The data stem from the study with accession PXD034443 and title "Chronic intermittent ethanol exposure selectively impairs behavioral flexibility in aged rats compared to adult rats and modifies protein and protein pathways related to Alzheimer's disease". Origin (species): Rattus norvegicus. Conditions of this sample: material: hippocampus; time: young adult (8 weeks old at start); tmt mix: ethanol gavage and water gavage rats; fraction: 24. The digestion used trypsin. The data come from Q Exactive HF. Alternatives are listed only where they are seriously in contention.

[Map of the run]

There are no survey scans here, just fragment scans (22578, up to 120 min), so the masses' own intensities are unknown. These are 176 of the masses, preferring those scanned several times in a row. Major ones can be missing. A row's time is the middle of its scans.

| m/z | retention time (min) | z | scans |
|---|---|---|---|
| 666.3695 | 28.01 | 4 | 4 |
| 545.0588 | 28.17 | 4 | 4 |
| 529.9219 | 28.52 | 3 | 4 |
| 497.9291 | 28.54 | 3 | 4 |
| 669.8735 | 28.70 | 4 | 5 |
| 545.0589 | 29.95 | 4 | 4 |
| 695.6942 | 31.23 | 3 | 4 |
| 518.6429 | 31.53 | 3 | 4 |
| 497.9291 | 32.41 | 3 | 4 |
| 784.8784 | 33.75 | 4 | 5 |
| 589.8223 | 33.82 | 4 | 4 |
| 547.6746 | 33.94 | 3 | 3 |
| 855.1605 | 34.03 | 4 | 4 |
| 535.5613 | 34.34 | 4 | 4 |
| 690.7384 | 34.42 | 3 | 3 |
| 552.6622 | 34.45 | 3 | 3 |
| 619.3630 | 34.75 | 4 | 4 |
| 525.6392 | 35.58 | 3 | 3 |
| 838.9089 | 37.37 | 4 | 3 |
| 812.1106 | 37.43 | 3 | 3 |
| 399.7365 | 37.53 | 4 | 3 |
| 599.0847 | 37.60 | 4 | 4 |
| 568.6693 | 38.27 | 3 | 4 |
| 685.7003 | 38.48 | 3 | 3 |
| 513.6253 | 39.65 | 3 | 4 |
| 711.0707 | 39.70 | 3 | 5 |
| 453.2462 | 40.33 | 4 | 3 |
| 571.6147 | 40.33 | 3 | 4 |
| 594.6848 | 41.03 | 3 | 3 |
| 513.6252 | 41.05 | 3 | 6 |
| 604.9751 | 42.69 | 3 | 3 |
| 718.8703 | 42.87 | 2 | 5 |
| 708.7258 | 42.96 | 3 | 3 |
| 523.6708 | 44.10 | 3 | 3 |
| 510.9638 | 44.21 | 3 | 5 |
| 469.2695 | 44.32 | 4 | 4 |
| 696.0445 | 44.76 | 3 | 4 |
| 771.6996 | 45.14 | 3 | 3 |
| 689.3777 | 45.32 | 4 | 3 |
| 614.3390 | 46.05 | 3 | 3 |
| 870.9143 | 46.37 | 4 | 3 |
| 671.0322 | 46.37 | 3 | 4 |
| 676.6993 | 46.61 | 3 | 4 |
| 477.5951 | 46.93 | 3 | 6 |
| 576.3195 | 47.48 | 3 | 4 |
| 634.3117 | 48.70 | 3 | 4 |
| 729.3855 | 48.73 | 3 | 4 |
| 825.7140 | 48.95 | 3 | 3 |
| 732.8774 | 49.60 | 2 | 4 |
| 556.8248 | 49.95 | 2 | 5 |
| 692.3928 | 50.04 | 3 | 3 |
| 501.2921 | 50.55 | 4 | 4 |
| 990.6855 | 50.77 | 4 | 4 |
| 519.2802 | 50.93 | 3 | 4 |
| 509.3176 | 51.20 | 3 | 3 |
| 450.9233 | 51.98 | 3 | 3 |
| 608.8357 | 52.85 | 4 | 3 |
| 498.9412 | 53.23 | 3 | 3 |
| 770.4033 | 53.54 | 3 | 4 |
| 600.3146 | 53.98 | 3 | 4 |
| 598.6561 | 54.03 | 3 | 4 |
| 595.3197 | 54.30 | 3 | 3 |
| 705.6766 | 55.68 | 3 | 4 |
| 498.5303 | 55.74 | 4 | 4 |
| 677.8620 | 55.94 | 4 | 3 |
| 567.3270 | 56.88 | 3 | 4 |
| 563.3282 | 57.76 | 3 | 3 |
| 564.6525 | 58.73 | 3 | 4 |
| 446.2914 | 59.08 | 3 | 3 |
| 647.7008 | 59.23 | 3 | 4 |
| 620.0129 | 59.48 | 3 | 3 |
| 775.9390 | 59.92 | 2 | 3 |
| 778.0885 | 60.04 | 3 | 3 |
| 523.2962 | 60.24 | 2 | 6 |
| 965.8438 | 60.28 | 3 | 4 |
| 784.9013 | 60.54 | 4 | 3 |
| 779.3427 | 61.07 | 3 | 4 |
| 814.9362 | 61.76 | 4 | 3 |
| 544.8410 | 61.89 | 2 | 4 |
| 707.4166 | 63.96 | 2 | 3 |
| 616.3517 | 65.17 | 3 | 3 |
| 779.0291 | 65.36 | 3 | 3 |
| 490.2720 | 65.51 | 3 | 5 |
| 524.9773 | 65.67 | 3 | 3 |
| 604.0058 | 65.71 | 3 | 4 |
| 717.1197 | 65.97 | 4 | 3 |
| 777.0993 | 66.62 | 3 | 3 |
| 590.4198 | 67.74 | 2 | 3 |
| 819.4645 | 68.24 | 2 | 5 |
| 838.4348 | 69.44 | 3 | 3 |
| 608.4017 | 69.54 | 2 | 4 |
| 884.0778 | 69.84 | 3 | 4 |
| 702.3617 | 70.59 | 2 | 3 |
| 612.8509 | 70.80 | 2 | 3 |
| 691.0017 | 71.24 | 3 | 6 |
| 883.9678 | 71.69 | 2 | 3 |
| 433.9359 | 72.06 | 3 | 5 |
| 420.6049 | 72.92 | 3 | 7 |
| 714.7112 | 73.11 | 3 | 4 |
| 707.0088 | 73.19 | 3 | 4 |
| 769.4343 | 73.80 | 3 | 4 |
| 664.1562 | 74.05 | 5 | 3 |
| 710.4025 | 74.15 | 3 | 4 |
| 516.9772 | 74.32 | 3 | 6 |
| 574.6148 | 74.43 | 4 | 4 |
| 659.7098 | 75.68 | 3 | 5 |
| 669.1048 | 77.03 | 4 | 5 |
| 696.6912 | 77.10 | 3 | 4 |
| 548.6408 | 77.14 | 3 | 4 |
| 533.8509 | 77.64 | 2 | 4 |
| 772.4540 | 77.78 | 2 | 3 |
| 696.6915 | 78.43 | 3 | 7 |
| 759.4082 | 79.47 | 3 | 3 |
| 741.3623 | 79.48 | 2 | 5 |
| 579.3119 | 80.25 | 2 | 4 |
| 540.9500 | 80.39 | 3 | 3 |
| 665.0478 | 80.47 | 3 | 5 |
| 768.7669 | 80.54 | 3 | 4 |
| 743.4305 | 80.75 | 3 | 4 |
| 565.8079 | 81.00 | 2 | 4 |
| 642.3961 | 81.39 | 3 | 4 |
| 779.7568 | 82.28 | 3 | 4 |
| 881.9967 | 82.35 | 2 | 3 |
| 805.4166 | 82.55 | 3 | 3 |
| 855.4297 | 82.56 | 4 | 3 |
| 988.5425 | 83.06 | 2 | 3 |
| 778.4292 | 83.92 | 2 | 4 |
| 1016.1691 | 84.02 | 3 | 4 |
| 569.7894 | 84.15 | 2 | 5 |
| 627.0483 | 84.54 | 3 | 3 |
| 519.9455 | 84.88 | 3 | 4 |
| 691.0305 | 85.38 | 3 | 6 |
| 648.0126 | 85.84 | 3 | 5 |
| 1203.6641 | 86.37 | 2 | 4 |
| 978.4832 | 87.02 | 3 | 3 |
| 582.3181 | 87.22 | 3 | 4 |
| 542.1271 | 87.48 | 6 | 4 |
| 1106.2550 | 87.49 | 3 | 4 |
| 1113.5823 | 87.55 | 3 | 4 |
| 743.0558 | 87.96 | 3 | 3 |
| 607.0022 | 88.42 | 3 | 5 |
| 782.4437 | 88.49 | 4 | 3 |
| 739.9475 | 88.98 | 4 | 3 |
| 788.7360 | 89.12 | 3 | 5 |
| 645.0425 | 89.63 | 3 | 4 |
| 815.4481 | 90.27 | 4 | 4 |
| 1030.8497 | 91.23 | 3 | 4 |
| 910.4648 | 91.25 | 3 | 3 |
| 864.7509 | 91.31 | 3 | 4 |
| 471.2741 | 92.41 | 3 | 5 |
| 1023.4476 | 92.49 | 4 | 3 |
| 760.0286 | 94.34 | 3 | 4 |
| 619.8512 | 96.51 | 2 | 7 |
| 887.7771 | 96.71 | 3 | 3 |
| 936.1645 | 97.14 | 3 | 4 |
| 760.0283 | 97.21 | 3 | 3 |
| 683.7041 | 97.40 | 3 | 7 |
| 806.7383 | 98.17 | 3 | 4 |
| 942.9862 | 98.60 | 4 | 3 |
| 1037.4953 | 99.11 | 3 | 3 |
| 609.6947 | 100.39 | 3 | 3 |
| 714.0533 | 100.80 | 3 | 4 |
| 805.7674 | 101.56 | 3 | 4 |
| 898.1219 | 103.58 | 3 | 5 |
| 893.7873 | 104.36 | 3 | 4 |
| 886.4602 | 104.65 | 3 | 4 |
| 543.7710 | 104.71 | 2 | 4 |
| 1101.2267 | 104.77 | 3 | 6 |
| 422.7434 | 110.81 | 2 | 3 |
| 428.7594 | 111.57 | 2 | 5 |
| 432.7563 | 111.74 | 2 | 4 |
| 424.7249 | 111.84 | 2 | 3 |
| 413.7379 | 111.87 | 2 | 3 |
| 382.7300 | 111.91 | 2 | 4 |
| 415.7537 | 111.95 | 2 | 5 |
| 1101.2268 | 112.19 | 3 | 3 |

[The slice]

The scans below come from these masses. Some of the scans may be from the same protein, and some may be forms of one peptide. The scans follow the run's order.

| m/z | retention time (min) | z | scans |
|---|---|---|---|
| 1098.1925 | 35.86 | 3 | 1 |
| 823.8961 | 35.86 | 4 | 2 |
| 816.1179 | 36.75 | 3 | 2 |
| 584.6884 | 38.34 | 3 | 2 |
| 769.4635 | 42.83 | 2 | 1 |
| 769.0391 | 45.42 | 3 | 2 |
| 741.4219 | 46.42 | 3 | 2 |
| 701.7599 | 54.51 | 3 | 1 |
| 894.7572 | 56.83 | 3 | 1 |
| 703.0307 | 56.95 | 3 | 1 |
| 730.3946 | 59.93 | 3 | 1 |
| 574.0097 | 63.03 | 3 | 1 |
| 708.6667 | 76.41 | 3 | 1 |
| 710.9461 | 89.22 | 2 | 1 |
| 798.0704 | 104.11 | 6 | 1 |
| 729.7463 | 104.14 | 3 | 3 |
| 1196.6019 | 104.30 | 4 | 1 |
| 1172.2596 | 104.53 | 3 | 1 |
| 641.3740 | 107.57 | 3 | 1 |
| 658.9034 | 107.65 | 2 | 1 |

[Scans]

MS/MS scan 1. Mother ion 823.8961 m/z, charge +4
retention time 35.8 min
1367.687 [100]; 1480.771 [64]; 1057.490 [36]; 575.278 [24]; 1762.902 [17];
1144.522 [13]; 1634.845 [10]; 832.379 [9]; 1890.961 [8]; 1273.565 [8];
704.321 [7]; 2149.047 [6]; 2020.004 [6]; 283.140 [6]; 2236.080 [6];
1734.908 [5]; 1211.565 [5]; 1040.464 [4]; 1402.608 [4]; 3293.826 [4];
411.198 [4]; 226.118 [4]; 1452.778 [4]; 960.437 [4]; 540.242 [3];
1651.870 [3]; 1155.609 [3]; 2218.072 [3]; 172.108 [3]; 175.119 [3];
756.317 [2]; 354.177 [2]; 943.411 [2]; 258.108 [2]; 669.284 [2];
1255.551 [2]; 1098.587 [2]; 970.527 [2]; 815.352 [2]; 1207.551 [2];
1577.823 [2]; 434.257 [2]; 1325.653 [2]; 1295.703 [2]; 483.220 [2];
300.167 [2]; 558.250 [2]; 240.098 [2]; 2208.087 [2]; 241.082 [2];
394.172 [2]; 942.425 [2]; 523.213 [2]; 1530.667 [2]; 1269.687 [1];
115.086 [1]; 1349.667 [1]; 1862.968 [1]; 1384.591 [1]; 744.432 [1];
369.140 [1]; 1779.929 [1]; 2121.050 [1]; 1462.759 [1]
Matched peaks:
1367.687 b10
1480.771 b11
1057.490 y9
575.278 y5
1762.902 b14
1144.522 y10
1634.845 b13
832.379 y7
1890.961 b15
1273.565 y11
704.321 y6
2149.047 b17
2020.004 b16
283.140 internal QGP
2236.080 b18
1734.908 a14
1040.464 y9-17
1402.608 y12
411.198 internal PGQQ
226.118 internal PQ
1452.778 a11
960.437 y8
540.242 internal PGQQE
1155.609 b8
2218.072 b18-18
175.119 y1
354.177 internal PQQ
943.411 y8-17
258.108 internal EQ
669.284 internal PGQQEE
1255.551 y11-18
1098.587 b7
970.527 b6
815.352 y7-17
1577.823 b12
434.257 b1
483.220 internal PQQE
558.250 y5-17
240.098 internal EQ-18
2208.087 a18
942.425 y8-18
1530.667 y13
1349.667 b10-18
1862.968 a15
1384.591 y12-18
744.432 b4
2121.050 a17
1462.759 b11-18
Best hit: [TMTpro]-EGPRPEQGPDIPGQQEESPQQEPSSER
Confidence: 99%
Protein: 5E5 antigen (Q63003)

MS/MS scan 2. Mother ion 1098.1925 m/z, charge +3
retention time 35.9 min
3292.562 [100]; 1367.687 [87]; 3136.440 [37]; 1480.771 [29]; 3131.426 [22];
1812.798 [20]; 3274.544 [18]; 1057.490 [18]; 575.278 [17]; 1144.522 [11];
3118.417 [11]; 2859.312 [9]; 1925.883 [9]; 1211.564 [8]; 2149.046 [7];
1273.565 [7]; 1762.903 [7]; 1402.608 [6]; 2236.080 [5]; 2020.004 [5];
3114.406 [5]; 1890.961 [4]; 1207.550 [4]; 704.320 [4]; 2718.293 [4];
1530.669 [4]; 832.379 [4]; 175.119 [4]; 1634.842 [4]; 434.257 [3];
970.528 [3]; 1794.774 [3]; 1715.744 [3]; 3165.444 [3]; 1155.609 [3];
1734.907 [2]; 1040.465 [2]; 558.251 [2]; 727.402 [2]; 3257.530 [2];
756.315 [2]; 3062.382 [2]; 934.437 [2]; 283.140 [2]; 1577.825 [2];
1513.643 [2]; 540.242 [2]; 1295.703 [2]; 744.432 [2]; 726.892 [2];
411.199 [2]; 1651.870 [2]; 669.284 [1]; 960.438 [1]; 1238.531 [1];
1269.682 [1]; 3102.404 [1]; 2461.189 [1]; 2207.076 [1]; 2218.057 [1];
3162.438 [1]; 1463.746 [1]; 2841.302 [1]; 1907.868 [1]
Same neutral mass as scan 1, at another charge and at about the same time. The peaks in common include scan 1's y6, y7, y8, y9, y10, y11, y12 and y13.
Matched peaks:
3292.562 prec
1367.687 b10
1480.771 b11
1812.798 y16
1057.490 y9
575.278 y5
1144.522 y10
2859.312 y26
1925.883 y17
2149.046 b17
1273.565 y11
1762.903 b14
1402.608 y12
2236.080 b18
2020.004 b16
1890.961 b15
704.320 y6
2718.293 b22
1530.669 y13
832.379 y7
175.119 y1
1634.842 b13
434.257 b1
970.528 b6
1794.774 y16-18
1715.744 y15
1155.609 b8
1734.907 a14
1040.465 y9-17
558.251 y5-17
727.402 b4-17
283.140 internal QGP
1577.825 b12
1513.643 y13-17
540.242 internal PGQQE
744.432 b4
411.199 internal PGQQ
669.284 internal PGQQEE
960.438 y8
2461.189 b20
2218.057 b18-18
1463.746 b11-17
2841.302 y26-18
1907.868 y17-18
Best hit: [TMTpro]-EGPRPEQGPDIPGQQEESPQQEPSSER
Confidence: 99%
Protein: 5E5 antigen (Q63003)

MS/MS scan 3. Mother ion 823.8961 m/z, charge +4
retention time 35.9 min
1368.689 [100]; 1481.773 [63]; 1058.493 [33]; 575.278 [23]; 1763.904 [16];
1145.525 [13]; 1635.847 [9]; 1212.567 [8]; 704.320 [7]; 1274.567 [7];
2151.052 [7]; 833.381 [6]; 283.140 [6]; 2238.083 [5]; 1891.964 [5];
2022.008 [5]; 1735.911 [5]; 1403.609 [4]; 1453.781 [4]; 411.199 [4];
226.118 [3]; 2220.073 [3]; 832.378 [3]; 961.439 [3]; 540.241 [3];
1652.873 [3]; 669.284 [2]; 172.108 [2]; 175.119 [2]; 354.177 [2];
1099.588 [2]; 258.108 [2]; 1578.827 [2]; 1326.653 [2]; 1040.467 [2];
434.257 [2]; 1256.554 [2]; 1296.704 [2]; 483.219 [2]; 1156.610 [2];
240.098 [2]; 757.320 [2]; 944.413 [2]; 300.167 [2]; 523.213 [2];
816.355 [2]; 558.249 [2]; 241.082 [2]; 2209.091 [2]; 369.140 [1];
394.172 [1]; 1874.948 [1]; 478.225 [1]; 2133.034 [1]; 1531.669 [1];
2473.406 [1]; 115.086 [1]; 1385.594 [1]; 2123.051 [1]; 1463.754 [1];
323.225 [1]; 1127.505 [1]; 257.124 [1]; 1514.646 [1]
Same precursor as scan 1 and at about the same time. Shared peaks include that scan's b1, y1, y5, y6 and y7.
Matched peaks:
575.278 y5
704.320 y6
832.378 y7
175.119 y1
1040.467 y9-17
434.257 b1
757.320 y13-17(2+)
558.249 y5-17
478.225 y4
1463.754 b11-17
1127.505 y10-17
Best hit: [TMTpro]-EGPRPEQGPDIPGQQEESPQQEPSSER
Confidence: 60%
Protein: 5E5 antigen (Q63003), if the peptide is right

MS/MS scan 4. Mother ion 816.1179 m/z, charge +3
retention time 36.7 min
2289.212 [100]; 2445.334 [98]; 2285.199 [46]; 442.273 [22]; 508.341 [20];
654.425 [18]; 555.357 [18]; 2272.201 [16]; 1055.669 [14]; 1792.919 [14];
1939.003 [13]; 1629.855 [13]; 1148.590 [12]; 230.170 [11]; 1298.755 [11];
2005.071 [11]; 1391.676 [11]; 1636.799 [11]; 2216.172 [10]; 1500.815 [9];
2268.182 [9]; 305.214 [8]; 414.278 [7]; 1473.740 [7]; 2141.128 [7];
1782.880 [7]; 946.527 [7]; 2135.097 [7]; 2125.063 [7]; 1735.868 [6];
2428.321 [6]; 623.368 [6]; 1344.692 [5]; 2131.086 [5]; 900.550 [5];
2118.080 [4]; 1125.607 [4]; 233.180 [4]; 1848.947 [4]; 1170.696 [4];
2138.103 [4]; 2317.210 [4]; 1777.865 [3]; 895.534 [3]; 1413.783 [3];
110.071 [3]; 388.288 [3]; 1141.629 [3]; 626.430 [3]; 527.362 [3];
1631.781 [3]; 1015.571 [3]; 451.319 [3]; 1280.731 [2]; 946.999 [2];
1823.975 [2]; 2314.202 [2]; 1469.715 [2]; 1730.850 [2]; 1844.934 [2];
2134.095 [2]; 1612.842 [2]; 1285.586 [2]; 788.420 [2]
Matched peaks:
442.273 b1
508.341 y2
654.425 b3
555.357 b2
1055.669 y4
1792.919 y10
1939.003 b11
1629.855 y9
1148.590 b7
1298.755 y6
2005.071 y12
1391.676 b9
1500.815 y8
305.214 tag ion
414.278 a1
946.527 b5
623.368 y3
1170.696 y5
1413.783 y7
110.071 imm. H
626.430 a3
527.362 a2
451.319 y1
1823.975 b10
1612.842 y9-17
Best hit: [TMTpro]-HLVYESDQDK[TMTpro]DGK[TMTpro]
Confidence: 99%
Protein: Calumenin (Calu, A6IEC6)

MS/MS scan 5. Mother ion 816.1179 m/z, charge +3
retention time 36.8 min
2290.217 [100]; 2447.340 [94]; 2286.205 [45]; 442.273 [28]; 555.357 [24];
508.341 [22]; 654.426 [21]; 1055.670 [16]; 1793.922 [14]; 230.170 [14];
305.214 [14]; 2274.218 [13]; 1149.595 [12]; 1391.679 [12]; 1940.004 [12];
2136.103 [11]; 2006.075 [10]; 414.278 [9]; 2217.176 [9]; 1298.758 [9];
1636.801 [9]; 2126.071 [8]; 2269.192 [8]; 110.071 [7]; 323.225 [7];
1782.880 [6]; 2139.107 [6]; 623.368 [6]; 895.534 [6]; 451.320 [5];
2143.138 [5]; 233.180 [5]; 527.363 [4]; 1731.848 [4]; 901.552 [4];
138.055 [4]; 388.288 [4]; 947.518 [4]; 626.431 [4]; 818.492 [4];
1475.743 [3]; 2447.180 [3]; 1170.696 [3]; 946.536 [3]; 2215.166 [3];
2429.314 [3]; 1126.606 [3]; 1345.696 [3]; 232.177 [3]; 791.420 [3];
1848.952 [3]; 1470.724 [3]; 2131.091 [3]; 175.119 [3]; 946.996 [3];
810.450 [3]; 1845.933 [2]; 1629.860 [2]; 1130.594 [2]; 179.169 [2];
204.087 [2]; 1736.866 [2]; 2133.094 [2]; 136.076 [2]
The same precursor as scan 4 and at about the same time. Recurring here: scan 4's b9, y1, y2, y3, y4, y5, y6 and y9.
Matched peaks:
442.273 b1
555.357 b2
508.341 y2
654.426 b3
1055.670 y4
305.214 tag ion
1391.679 b9
414.278 a1
1298.758 y6
110.071 imm. H
623.368 y3
451.320 y1
527.363 a2
626.431 a3
1170.696 y5
946.536 b5
791.420 internal DQDK[TMTpro]
810.450 prec-17(3+)
1629.860 y9
136.076 imm. Y
Best hit: [TMTpro]-HLVYESDQDK[TMTpro]DGK[TMTpro]
Confidence: 99%
Protein: Calumenin (Calu, A6IEC6)

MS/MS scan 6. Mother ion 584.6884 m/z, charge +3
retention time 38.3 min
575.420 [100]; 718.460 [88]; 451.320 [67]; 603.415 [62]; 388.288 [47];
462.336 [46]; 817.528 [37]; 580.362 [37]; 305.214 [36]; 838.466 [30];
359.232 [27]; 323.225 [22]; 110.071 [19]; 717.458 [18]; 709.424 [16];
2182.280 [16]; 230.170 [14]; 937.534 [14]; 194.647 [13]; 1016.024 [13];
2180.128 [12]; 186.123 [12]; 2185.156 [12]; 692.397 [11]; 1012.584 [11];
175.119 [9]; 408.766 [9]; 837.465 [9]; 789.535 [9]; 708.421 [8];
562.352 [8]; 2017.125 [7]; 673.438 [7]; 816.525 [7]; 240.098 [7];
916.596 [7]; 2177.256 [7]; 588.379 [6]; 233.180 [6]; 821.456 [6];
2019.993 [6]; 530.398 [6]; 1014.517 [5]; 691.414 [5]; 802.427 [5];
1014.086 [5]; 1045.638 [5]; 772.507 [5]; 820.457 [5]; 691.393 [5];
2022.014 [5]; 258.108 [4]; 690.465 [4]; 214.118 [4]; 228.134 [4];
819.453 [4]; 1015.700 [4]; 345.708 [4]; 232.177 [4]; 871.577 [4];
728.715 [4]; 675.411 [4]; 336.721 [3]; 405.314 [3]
Matched peaks: no ion series assigned
Best hit: no confident match

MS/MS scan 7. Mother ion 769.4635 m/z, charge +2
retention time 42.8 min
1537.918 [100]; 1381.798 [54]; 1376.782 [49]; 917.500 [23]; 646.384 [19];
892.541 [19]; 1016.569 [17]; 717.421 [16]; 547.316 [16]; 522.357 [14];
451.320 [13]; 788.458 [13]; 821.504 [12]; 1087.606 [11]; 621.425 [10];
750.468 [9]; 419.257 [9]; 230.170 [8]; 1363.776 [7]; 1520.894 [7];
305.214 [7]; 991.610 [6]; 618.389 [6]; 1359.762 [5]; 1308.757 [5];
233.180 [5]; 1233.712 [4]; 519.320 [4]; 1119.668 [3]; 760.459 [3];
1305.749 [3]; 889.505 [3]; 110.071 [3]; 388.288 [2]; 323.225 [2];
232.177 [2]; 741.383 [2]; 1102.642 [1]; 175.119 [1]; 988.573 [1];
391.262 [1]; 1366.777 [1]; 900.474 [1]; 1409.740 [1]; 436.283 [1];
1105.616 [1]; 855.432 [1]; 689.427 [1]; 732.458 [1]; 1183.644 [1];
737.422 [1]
Matched peaks:
1537.918 prec
917.500 b6
646.384 b3
892.541 y6
1016.569 b7
717.421 b4
547.316 b2
522.357 y2
451.320 y1
788.458 b5
821.504 y5
1087.606 b8
621.425 y3
750.468 y4
419.257 b1
305.214 tag ion
991.610 y7
618.389 a3
519.320 a2
1119.668 y8
760.459 prec-18(2+)
889.505 a6
1102.642 y8-17
988.573 a7
391.262 a1
900.474 b6-17
689.427 a4
732.458 y4-18
Best hit: [TMTpro]-NQVAAEVAK[TMTpro]
Confidence: 99%
Protein: Methionine--tRNA ligase, cytoplasmic (Mars1, D3Z941)

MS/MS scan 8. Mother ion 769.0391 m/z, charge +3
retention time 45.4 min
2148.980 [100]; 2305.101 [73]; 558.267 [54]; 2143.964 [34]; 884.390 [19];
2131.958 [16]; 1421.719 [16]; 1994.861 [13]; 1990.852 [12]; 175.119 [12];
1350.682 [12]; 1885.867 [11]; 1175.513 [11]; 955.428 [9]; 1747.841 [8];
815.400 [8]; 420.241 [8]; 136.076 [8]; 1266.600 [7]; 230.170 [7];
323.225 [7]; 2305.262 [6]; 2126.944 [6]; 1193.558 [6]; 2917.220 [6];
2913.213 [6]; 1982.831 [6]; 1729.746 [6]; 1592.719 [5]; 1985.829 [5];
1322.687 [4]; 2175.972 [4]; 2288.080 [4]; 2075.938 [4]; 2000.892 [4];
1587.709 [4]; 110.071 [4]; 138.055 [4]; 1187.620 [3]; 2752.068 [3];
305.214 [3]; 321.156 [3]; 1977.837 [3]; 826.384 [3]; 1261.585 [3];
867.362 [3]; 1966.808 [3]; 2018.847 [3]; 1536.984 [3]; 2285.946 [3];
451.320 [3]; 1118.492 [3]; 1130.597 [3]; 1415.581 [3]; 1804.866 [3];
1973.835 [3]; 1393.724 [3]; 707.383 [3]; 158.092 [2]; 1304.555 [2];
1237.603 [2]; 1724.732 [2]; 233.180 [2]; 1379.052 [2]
Matched peaks: no ion series assigned
Best hit: unassigned

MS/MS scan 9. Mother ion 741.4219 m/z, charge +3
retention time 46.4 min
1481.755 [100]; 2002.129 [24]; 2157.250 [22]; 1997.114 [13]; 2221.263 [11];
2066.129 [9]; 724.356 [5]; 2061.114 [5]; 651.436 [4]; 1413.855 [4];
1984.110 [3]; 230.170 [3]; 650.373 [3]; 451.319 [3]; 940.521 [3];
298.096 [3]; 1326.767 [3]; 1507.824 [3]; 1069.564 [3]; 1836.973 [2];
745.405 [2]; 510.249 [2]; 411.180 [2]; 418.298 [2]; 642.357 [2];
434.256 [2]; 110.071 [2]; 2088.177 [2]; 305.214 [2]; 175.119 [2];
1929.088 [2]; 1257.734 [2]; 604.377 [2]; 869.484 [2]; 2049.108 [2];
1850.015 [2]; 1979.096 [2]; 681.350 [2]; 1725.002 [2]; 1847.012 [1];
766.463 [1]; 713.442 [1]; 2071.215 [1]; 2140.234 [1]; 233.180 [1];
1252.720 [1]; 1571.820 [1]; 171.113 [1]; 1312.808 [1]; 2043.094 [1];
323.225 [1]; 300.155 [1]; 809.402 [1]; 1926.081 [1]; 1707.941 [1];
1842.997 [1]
Matched peaks:
651.436 y3
1413.855 y7
451.319 y1
1507.824 b8-64
745.405 b4-64
434.256 b1
305.214 tag ion
1725.002 y10-64
766.463 y4
1571.820 b8
1312.808 y6
809.402 b4
1707.941 b10-64
Best hit: [TMTpro]-EM[Oxidation]LDTNK[TMTpro]DSLK[TMTpro]
Confidence: 90%
Protein: AP-3 complex subunit beta (Ap3b2, A0ABK0LE23)

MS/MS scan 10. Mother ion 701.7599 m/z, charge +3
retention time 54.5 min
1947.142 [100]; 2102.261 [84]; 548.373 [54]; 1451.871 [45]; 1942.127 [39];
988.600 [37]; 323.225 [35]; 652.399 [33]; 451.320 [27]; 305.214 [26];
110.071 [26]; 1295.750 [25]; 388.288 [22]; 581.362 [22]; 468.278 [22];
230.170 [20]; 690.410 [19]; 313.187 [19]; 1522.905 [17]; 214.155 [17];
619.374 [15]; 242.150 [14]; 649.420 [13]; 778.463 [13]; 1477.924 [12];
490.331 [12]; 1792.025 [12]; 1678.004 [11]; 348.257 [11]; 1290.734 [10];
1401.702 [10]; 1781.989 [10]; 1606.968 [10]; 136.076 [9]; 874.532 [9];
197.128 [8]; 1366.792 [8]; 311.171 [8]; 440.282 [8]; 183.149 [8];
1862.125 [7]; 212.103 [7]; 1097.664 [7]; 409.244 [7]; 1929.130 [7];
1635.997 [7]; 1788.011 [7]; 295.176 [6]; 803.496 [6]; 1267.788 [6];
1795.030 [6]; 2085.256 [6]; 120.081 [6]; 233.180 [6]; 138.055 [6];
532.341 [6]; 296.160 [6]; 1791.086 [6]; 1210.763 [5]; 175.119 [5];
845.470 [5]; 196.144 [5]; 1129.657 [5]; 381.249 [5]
Matched peaks:
548.373 y2
988.600 y6
451.320 y1
305.214 tag ion
690.410 internal AEGK[TMTpro]
313.187 b3
214.155 a2
619.374 internal EGK[TMTpro]
242.150 b2
649.420 y3
778.463 y4
1477.924 y8
1678.004 y10
1606.968 y9
1862.125 y12
1097.664 b8-18
409.244 b4-17
295.176 b3-18
296.160 b3-17
1791.086 y11
Best hit: QLALAEGK[TMTpro]PIETPK[TMTpro]
Confidence: 99%
Protein: Methionine--tRNA ligase, cytoplasmic (Mars1, D3Z941)

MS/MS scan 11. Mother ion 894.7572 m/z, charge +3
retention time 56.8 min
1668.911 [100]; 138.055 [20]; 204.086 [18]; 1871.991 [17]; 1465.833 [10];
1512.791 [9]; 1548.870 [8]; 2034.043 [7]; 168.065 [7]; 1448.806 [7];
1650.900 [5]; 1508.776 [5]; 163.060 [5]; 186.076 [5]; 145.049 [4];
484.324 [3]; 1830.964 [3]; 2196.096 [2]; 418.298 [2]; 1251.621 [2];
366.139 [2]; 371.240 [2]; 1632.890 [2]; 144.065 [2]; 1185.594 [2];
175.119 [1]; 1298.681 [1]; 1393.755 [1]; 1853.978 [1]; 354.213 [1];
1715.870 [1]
Matched peaks:
1668.911 Y1
138.055 ox HexNAc fragment
204.086 ox HexNAc
1871.991 Y2
1465.833 Y0
2034.043 Y3
168.065 ox HexNAc-2H2O
186.076 ox HexNAc-H2O
484.324 y4
2196.096 Y4
418.298 b1
366.139 ox HexHexNAc
371.240 y3
144.065 ox HexNAc fragment
175.119 y1
354.213 y3-17
Best hit: [TMTpro]-IYN[Glycan:HexNAc2Hex5]ASELPVR
Confidence: 90%
Protein: GPI-anchor transamidase component PIGS (Pigs, Q5XI31)

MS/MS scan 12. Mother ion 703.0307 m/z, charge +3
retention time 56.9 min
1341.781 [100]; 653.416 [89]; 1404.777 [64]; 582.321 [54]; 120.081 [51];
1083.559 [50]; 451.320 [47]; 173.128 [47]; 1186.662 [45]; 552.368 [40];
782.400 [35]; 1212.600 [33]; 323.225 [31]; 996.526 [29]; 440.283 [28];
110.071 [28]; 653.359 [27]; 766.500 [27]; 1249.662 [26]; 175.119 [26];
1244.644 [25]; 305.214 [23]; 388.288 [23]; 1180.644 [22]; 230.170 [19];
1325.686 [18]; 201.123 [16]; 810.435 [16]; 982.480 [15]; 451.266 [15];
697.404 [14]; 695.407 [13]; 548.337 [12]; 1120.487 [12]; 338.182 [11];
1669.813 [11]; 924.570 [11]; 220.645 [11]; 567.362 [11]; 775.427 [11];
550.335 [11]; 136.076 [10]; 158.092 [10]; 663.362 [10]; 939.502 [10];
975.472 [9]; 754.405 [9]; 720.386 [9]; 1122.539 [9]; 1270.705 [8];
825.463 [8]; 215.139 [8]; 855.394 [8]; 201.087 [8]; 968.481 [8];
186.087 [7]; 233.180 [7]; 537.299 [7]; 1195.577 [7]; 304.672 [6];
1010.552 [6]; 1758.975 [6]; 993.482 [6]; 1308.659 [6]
Matched peaks:
582.321 b2
120.081 imm. F
1083.559 y9
782.400 b4
1212.600 y10
996.526 y8
440.283 a1
653.359 b3
175.119 y1
305.214 tag ion
1325.686 y11
451.266 y3
697.404 y5
338.182 y2
550.335 y4
136.076 imm. Y
158.092 y1-17
939.502 y7
754.405 a4
825.463 y6
1195.577 y10-17
1308.659 y11-17
Best hit: [TMTpro]-YNAELESGNQFVLYR
Confidence: 99%
Protein: RCG36716, isoform CRA_c (rCG_36716, A6JS36)

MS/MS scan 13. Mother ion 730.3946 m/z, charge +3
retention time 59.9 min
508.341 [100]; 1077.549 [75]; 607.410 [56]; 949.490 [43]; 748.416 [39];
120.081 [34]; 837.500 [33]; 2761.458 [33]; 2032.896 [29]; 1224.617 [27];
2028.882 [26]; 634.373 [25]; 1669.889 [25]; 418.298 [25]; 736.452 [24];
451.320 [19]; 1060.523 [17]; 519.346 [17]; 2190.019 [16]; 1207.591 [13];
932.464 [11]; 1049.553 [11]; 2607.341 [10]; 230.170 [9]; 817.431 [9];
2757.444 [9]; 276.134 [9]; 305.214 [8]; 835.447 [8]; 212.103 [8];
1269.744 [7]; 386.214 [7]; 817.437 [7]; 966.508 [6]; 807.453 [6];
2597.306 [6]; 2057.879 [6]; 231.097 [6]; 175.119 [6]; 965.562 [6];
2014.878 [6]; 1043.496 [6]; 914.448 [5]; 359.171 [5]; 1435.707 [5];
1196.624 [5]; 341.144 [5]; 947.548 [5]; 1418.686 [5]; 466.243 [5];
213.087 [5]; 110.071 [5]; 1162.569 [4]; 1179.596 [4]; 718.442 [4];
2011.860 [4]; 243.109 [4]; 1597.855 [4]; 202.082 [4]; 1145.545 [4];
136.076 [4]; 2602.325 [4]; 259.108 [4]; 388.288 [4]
Matched peaks:
508.341 y2
1077.549 b7
607.410 y3
949.490 b6
748.416 b4
120.081 imm. F
837.500 y5
1224.617 b8
634.373 b3
418.298 b1
736.452 y4
451.320 y1
1060.523 b7-17
519.346 b2
1207.591 b8-17
932.464 b6-17
1049.553 a7
276.134 internal QF
305.214 tag ion
835.447 b5
817.437 b5-18
807.453 a5
231.097 internal TE
965.562 y6
1435.707 b10-18
1196.624 a8
947.548 y6-18
213.087 internal TE-18
718.442 y4-18
243.109 internal NQ
202.082 internal NS
Best hit: [TMTpro]-LTDNSNQFQTEVGK[TMTpro]
Confidence: 99%
Protein: Integrin beta (Itgb2, A0A9K3Y824)

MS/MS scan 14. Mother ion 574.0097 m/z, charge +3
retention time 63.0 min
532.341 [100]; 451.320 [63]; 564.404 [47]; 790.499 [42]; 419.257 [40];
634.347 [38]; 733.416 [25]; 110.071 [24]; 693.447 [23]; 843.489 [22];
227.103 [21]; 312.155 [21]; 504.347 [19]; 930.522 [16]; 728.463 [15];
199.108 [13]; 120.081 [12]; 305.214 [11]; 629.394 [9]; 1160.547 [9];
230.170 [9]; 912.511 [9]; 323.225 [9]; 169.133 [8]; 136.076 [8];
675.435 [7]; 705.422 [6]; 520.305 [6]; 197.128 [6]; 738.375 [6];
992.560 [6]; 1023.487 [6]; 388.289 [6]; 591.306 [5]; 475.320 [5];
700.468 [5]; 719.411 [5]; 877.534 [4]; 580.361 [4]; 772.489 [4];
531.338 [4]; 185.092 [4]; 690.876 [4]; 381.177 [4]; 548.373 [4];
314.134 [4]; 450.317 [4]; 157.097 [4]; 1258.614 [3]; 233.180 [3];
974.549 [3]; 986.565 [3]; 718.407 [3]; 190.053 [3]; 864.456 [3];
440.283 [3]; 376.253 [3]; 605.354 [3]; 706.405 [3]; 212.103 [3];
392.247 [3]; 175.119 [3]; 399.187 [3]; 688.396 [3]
Matched peaks:
532.341 b2
451.320 y1
564.404 y2
790.499 y4
419.257 b1
693.447 y3
843.489 b5
227.103 internal PE
312.155 internal PVD
504.347 a2
930.522 b6
728.463 b4
199.108 internal PE-28
305.214 tag ion
629.394 b3
912.511 b6-18
169.133 internal PV-28
675.435 y3-18
197.128 internal PV
992.560 y6
700.468 a4
877.534 y5
772.489 y4-18
185.092 internal SP
314.134 internal SPE
157.097 internal SP-28
974.549 y6-18
399.187 internal PVDS
Best hit: [TMTpro]-NIPVDSPELK[TMTpro]
Confidence: 99%
Protein: RCG36716, isoform CRA_c (rCG_36716, A6JS36) (or a close relative)

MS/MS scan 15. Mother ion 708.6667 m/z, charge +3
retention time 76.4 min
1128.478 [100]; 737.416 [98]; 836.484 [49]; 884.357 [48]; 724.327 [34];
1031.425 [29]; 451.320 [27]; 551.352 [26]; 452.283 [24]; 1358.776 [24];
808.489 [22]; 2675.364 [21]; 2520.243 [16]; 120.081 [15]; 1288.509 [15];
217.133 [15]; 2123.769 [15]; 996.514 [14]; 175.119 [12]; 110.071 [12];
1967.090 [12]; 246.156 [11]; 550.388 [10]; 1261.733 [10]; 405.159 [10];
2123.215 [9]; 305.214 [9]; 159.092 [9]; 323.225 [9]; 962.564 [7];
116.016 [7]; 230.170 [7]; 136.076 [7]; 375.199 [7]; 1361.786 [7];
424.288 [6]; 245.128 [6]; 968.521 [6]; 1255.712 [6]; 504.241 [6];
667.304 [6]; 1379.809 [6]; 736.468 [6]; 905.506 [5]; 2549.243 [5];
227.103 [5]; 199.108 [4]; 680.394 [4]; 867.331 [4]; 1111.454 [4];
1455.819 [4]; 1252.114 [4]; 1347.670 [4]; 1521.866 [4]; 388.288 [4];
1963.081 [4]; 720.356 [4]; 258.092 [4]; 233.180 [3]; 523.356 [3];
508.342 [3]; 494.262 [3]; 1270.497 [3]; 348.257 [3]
Matched peaks:
1128.478 y9
737.416 b4
836.484 b5
884.357 y7
724.327 y6
1031.425 y8
551.352 b2
452.283 b1
808.489 a5
120.081 imm. F
1288.509 y10
217.133 internal PF-28
996.514 b6
175.119 y1
246.156 y2
405.159 internal C[Carbamidomethyl]PF
305.214 tag ion
136.076 imm. Y
375.199 y3
424.288 a1
245.128 internal PF
968.521 a6
504.241 y4
667.304 y5
680.394 b3
867.331 y7-17
1111.454 y9-17
258.092 internal C[Carbamidomethyl]P
523.356 a2
1270.497 y10-18
Best hit: [TMTpro]-FVEGVC[Carbamidomethyl]PFC[Carbamidomethyl]GYEEAR
Confidence: 99%
Protein: Methionine--tRNA ligase, cytoplasmic (Mars1, D3Z941)

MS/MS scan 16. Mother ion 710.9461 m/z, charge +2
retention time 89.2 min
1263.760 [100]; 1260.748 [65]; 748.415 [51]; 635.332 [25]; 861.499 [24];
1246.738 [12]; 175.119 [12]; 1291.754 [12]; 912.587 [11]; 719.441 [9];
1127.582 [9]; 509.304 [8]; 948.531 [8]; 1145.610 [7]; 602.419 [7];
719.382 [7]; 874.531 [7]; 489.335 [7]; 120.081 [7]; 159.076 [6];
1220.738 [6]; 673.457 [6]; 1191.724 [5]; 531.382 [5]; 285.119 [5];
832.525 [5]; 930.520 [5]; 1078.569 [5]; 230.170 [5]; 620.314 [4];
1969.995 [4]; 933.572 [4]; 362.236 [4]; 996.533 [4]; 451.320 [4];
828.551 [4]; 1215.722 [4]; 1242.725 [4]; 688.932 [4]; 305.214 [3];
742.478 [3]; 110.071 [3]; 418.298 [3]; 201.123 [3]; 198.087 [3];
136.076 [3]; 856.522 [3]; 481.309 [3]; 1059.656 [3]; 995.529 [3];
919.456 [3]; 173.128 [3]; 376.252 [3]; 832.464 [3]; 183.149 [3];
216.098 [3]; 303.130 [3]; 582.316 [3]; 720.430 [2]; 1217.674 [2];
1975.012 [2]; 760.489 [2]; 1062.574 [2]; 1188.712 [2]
Matched peaks:
175.119 y1
912.587 y8
719.441 b4
509.304 b2
120.081 imm. F
832.525 b5
933.572 b6
362.236 b1
305.214 tag ion
481.309 a2
1059.656 y9
Best hit: [TMTpro]-GFPLITITVR
Confidence: 90%
Protein: Endoplasmic reticulum aminopeptidase 1 (Erap1, Q9JJ22)

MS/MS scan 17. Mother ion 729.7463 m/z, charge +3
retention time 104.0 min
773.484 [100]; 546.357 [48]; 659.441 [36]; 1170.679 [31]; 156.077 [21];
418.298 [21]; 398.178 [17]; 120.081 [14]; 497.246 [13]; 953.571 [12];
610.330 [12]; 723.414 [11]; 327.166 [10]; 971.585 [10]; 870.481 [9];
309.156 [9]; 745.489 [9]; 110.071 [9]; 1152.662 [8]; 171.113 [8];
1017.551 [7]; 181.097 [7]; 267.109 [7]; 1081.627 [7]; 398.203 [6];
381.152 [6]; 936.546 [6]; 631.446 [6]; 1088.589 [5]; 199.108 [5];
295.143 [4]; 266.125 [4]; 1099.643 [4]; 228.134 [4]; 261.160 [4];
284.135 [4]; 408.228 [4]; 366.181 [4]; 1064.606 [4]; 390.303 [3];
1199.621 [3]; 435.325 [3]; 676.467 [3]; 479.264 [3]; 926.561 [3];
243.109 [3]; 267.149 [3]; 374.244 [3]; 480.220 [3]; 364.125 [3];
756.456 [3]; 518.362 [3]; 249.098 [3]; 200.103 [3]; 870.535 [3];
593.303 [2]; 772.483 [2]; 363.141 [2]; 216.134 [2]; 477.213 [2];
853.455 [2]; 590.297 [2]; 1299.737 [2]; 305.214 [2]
Matched peaks:
773.484 b4
546.357 b2
659.441 b3
1170.679 b8
156.077 y1
418.298 b1
398.178 y3
120.081 imm. F
497.246 y4
953.571 b6-18
610.330 y5
723.414 y6
327.166 internal PTQ
971.585 b6
870.481 y7
309.156 internal PTQ-18
745.489 a4
110.071 imm. H
1152.662 b8-18
171.113 internal PT-28
1017.551 y8
181.097 internal PT-18
267.109 y2-17
1081.627 b7-18
398.203 internal PTQA
381.152 y3-17
631.446 a3
1088.589 y9
199.108 internal PT
295.143 internal FF
266.125 y2-18
1099.643 b7
228.134 internal LN
261.160 internal FL
284.135 y2
408.228 internal FFL
366.181 internal AFF
390.303 a1
1199.621 y10-17
479.264 internal AFFL
243.109 internal NQ
267.149 internal FF-28
374.244 internal FLL
480.220 y4-17
756.456 b4-17
518.362 a2
200.103 internal QA
870.535 b5
593.303 y5-17
853.455 y7-17
1299.737 b9-18
305.214 tag ion
Best hit: [TMTpro]-LQLNPTQAFFLLVNQH
Confidence: 99%
Protein: Microtubule-associated protein 1 light chain 3 alpha (Map1lc3a, Q6XVN8)

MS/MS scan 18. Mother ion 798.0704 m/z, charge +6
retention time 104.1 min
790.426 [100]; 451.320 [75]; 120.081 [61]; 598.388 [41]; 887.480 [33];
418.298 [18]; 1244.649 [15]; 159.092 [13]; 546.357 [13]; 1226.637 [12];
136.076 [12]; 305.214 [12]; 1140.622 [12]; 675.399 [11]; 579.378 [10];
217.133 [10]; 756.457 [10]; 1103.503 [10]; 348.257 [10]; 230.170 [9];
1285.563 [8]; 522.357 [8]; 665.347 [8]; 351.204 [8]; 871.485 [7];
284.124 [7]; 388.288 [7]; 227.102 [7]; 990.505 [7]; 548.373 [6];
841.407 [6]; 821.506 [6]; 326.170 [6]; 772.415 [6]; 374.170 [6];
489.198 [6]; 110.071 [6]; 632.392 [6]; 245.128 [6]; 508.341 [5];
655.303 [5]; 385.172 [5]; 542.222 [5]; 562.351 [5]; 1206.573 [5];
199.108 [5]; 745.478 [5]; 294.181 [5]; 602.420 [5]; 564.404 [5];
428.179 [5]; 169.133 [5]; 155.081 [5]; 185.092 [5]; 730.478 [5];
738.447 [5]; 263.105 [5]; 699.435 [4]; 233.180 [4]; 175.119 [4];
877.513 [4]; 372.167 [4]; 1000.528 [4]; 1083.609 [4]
Matched peaks:
790.426 b4
451.320 y1
120.081 imm. F
598.388 y2
887.480 b5
418.298 b1
1244.649 y8
159.092 imm. W
546.357 b2
1226.637 y8-18
305.214 tag ion
1140.622 b8
675.399 b3
217.133 internal PF-28
756.457 y4
351.204 internal PPVG
871.485 y5
284.124 internal GPE
227.102 internal PE
772.415 b4-18
374.170 internal PFE
489.198 internal PFED
245.128 internal PF
655.303 internal PSENNI
385.172 internal APSE
542.222 internal PSENN
199.108 internal TP
294.181 internal PPV
428.179 internal PSEN
155.081 internal GP
185.092 internal PS
738.447 y4-18
699.435 y3
372.167 internal WNA
1000.528 y6
1083.609 b7
Best hit: [TMTpro]-LQEDPPVGVSGAPSENNIMQWNAVIFGPEGTPFEDGTFK[TMTpro]
Confidence: 90%
Protein: Ubiquitin-conjugating enzyme E2 B (Ube2b, P63149)

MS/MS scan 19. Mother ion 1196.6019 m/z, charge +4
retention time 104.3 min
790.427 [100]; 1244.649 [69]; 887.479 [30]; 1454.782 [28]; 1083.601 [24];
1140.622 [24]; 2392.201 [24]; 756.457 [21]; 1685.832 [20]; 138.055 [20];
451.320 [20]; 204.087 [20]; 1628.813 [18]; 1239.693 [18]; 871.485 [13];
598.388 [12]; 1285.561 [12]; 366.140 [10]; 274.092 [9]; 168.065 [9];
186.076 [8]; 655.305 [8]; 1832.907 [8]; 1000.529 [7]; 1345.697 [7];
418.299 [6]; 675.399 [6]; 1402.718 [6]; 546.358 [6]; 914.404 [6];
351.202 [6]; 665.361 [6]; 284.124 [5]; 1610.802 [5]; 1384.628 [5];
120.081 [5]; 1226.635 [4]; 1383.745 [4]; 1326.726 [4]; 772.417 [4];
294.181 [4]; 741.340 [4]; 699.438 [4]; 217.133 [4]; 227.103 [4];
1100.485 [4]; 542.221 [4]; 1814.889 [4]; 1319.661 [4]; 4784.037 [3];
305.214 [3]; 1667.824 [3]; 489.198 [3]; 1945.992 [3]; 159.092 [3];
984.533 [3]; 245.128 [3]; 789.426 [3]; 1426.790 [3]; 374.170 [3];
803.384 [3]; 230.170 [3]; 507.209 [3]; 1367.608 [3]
The same neutral mass as scan 18, at another charge and at about the same time. Shared peaks include scan 18's b8, y1, y2, y3, y4, y5, y6 and y8.
Matched peaks:
790.427 b4
1244.649 y8
887.479 b5
1454.782 b12
1083.601 b7
1140.622 b8
2392.201 prec(2+)
756.457 y4
1685.832 y13
451.320 y1
1628.813 y12
1239.693 b9
871.485 y5
598.388 y2
655.305 internal PSENNI
1832.907 y14
1000.529 y6
1345.697 y9
418.299 b1
675.399 b3
1402.718 y10
546.358 b2
351.202 internal PPVG
284.124 internal GPE
1610.802 y12-18
120.081 imm. F
1226.635 y8-18
1383.745 b11
1326.726 b10
772.417 b4-18
294.181 internal PPV
699.438 y3
217.133 internal PF-28
227.103 internal PE
542.221 internal PSENN
1814.889 y14-18
305.214 tag ion
1667.824 y13-18
489.198 internal PFED
1945.992 y15
159.092 imm. W
984.533 b6
245.128 internal PF
1426.790 a12
374.170 internal PFE
Best hit: [TMTpro]-LQEDPPVGVSGAPSENNIMQWNAVIFGPEGTPFEDGTFK[TMTpro]
Confidence: 99%
Protein: Ubiquitin-conjugating enzyme E2 B (Ube2b, P63149)

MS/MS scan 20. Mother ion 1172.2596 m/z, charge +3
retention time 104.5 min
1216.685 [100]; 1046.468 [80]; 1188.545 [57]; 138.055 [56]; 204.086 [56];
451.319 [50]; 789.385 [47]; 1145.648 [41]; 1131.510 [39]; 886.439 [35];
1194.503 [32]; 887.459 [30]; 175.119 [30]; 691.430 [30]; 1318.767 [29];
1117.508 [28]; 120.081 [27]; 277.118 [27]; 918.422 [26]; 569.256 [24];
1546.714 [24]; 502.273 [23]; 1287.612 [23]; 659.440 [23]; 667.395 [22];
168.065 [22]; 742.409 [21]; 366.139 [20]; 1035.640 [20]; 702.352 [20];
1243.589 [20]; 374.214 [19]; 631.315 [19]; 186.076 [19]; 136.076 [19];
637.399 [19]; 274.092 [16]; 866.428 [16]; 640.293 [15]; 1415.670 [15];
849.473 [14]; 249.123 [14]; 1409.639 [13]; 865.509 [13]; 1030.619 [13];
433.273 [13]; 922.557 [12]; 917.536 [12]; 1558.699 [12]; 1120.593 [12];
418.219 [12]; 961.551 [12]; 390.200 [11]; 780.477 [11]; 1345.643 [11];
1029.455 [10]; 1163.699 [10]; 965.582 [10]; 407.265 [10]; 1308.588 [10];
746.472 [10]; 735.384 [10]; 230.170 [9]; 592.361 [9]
Matched peaks:
1216.685 b9
1046.468 y8
1188.545 y10
789.385 y6
1145.648 b8
886.439 y7
175.119 y1
1117.508 y9
569.256 internal PEGGLD
1546.714 y13
1287.612 y11
659.440 b3
1415.670 y12
1030.619 b7
433.273 b1
917.536 b6
418.219 y3
746.472 b4
Best hit: [TMTpro]-QLISGNLDAPEGGLDAIMQVAAC[Carbamidomethyl]PEEIGWR
Confidence: 99%
Protein: Integrin beta (Itgb2, A0A9K3Y824)

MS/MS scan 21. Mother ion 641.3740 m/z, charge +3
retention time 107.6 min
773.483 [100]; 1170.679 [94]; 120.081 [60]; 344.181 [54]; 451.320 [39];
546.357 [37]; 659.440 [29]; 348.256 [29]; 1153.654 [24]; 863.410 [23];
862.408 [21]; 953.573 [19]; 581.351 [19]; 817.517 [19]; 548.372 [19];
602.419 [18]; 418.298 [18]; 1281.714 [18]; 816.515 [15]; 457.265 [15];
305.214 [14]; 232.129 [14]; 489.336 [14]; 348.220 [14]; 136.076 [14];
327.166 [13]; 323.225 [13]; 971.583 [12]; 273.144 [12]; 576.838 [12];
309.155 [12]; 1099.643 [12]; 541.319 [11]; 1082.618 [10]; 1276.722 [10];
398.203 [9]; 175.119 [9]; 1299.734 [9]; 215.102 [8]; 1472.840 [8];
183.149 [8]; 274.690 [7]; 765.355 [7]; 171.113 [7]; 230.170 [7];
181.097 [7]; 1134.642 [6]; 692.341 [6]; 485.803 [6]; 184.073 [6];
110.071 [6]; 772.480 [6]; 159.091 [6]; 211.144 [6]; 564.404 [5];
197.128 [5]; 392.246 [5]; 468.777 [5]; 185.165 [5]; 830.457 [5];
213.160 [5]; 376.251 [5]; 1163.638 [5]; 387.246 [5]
Against scan 17, this peptide measures about 265.12 Da lighter. Recurring here: scan 17's b1, b2, b3, b4, b6, b7 and b8. Shifted by that mass: scan 17's y4 to 232.129 (y2 here).
Matched peaks:
773.483 b4
1170.679 b8
120.081 imm. F
546.357 b2
659.440 b3
1153.654 b8-17
953.573 b6-18
418.298 b1
305.214 tag ion
232.129 y2
327.166 internal PTQ
971.583 b6
309.155 internal PTQ-18
1099.643 b7
1082.618 b7-17
398.203 internal PTQA
1299.734 b9-18
215.102 y2-17
692.341 internal PTQAFF
185.165 internal LV-28
213.160 internal LV
Best hit: [TMTpro]-LQLNPTQAFFLLVN
Confidence: 99%
Protein: Microtubule-associated protein 1 light chain 3 alpha (Map1lc3a, Q6XVN8)

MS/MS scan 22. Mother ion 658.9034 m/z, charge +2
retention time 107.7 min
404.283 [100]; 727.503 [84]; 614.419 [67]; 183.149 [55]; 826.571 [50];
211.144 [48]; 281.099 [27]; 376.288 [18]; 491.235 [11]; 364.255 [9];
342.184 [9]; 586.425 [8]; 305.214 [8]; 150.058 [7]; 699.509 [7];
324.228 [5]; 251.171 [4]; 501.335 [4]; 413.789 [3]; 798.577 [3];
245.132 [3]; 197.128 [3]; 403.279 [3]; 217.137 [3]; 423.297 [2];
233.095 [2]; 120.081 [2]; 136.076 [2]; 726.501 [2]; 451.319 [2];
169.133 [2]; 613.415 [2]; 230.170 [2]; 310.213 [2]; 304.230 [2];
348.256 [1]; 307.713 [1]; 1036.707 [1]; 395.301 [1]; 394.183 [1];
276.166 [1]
Matched peaks:
404.283 b1
727.503 b4
614.419 b3
183.149 internal PI-28
826.571 b5
211.144 internal PI
281.099 y2
376.288 a1
491.235 y4
342.184 internal PIM
586.425 a3
305.214 tag ion
150.058 y1
699.509 a4
324.228 internal PII
501.335 b2
798.577 a5
245.132 internal IM
197.128 internal VP
217.137 internal IM-28
423.297 internal PIIV
169.133 internal VP-28
310.213 internal IVP
1036.707 b7
394.183 y3
Best hit: [TMTpro]-VPIIVPIMM
Confidence: 99%
Protein: AP-3 complex subunit beta (Ap3b2, A0ABK0LE23)

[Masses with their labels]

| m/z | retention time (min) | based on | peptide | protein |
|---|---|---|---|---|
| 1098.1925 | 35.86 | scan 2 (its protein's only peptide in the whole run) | [TMTpro]-EGPRPEQGPDIPGQQEESPQQEPSSER | 5E5 antigen (Q63003) (rests on one peptide) |
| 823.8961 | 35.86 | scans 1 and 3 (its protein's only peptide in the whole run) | [TMTpro]-EGPRPEQGPDIPGQQEESPQQEPSSER | 5E5 antigen (Q63003) (rests on one peptide) |
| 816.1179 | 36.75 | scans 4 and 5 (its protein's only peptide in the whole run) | [TMTpro]-HLVYESDQDK[TMTpro]DGK[TMTpro] | Calu (rests on one peptide) |
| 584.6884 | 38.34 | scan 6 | not assigned | - |
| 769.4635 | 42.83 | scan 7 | [TMTpro]-NQVAAEVAK[TMTpro] | Mars1 |
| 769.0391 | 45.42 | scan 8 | not assigned | - |
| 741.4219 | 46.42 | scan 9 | [TMTpro]-EM[Oxidation]LDTNK[TMTpro]DSLK[TMTpro] | Ap3b2 |
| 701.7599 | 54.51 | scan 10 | QLALAEGK[TMTpro]PIETPK[TMTpro] | Mars1 |
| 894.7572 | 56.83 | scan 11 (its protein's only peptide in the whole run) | [TMTpro]-IYN[Glycan:HexNAc2Hex5]ASELPVR | Pigs (rests on one peptide) |
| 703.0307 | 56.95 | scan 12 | [TMTpro]-YNAELESGNQFVLYR | RCG36716, isoform CRA_c (A6JS36) |
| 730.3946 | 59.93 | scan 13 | [TMTpro]-LTDNSNQFQTEVGK[TMTpro] | Itgb2 |
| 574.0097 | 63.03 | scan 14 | [TMTpro]-NIPVDSPELK[TMTpro] | RCG36716, isoform CRA_c (A6JS36) (or a close relative) |
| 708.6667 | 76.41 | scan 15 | [TMTpro]-FVEGVC[Carbamidomethyl]PFC[Carbamidomethyl]GYEEAR | Mars1 |
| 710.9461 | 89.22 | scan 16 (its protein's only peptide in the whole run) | [TMTpro]-GFPLITITVR | Erap1 (rests on one peptide) |
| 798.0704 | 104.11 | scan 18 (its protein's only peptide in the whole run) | [TMTpro]-LQEDPPVGVSGAPSENNIMQWNAVIFGPEGTPFEDGTFK[TMTpro] | Ube2b (rests on one peptide) |
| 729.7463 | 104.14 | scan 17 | [TMTpro]-LQLNPTQAFFLLVNQH | Map1lc3a |
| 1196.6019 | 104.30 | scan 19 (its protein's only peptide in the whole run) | [TMTpro]-LQEDPPVGVSGAPSENNIMQWNAVIFGPEGTPFEDGTFK[TMTpro] | Ube2b (rests on one peptide) |
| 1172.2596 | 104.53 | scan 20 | [TMTpro]-QLISGNLDAPEGGLDAIMQVAAC[Carbamidomethyl]PEEIGWR | Itgb2 |
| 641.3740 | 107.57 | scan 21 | [TMTpro]-LQLNPTQAFFLLVN | Map1lc3a |
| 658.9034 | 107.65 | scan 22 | [TMTpro]-VPIIVPIMM | Ap3b2 |

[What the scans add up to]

- Scans 7, 10 and 15: 3 peptides of Methionine--tRNA ligase, cytoplasmic (Mars1, D3Z941). These scans cover residues 402-416, 869-877 and 884-897 of its 979 residues.
- Scans 9 and 22: 2 peptides of AP-3 complex subunit beta (Ap3b2, A0ABK0LE23). These scans cover residues 87-97 and 182-190 of its 1125 residues.
- Scans 12 and 14: 2 peptides of RCG36716, isoform CRA_c (rCG_36716, A6JS36). These scans cover residues 44-58 and 233-242 of its 396 residues. 1 of the peptides could also come from a close relative.
- Scans 13 and 20: 2 peptides of Integrin beta (Itgb2, A0A9K3Y824). These scans cover residues 210-253 of its 768 residues.
- Scans 17 and 21: 2 peptides of Microtubule-associated protein 1 light chain 3 alpha (Map1lc3a, Q6XVN8). These scans cover residues 71-86 of its 121 residues.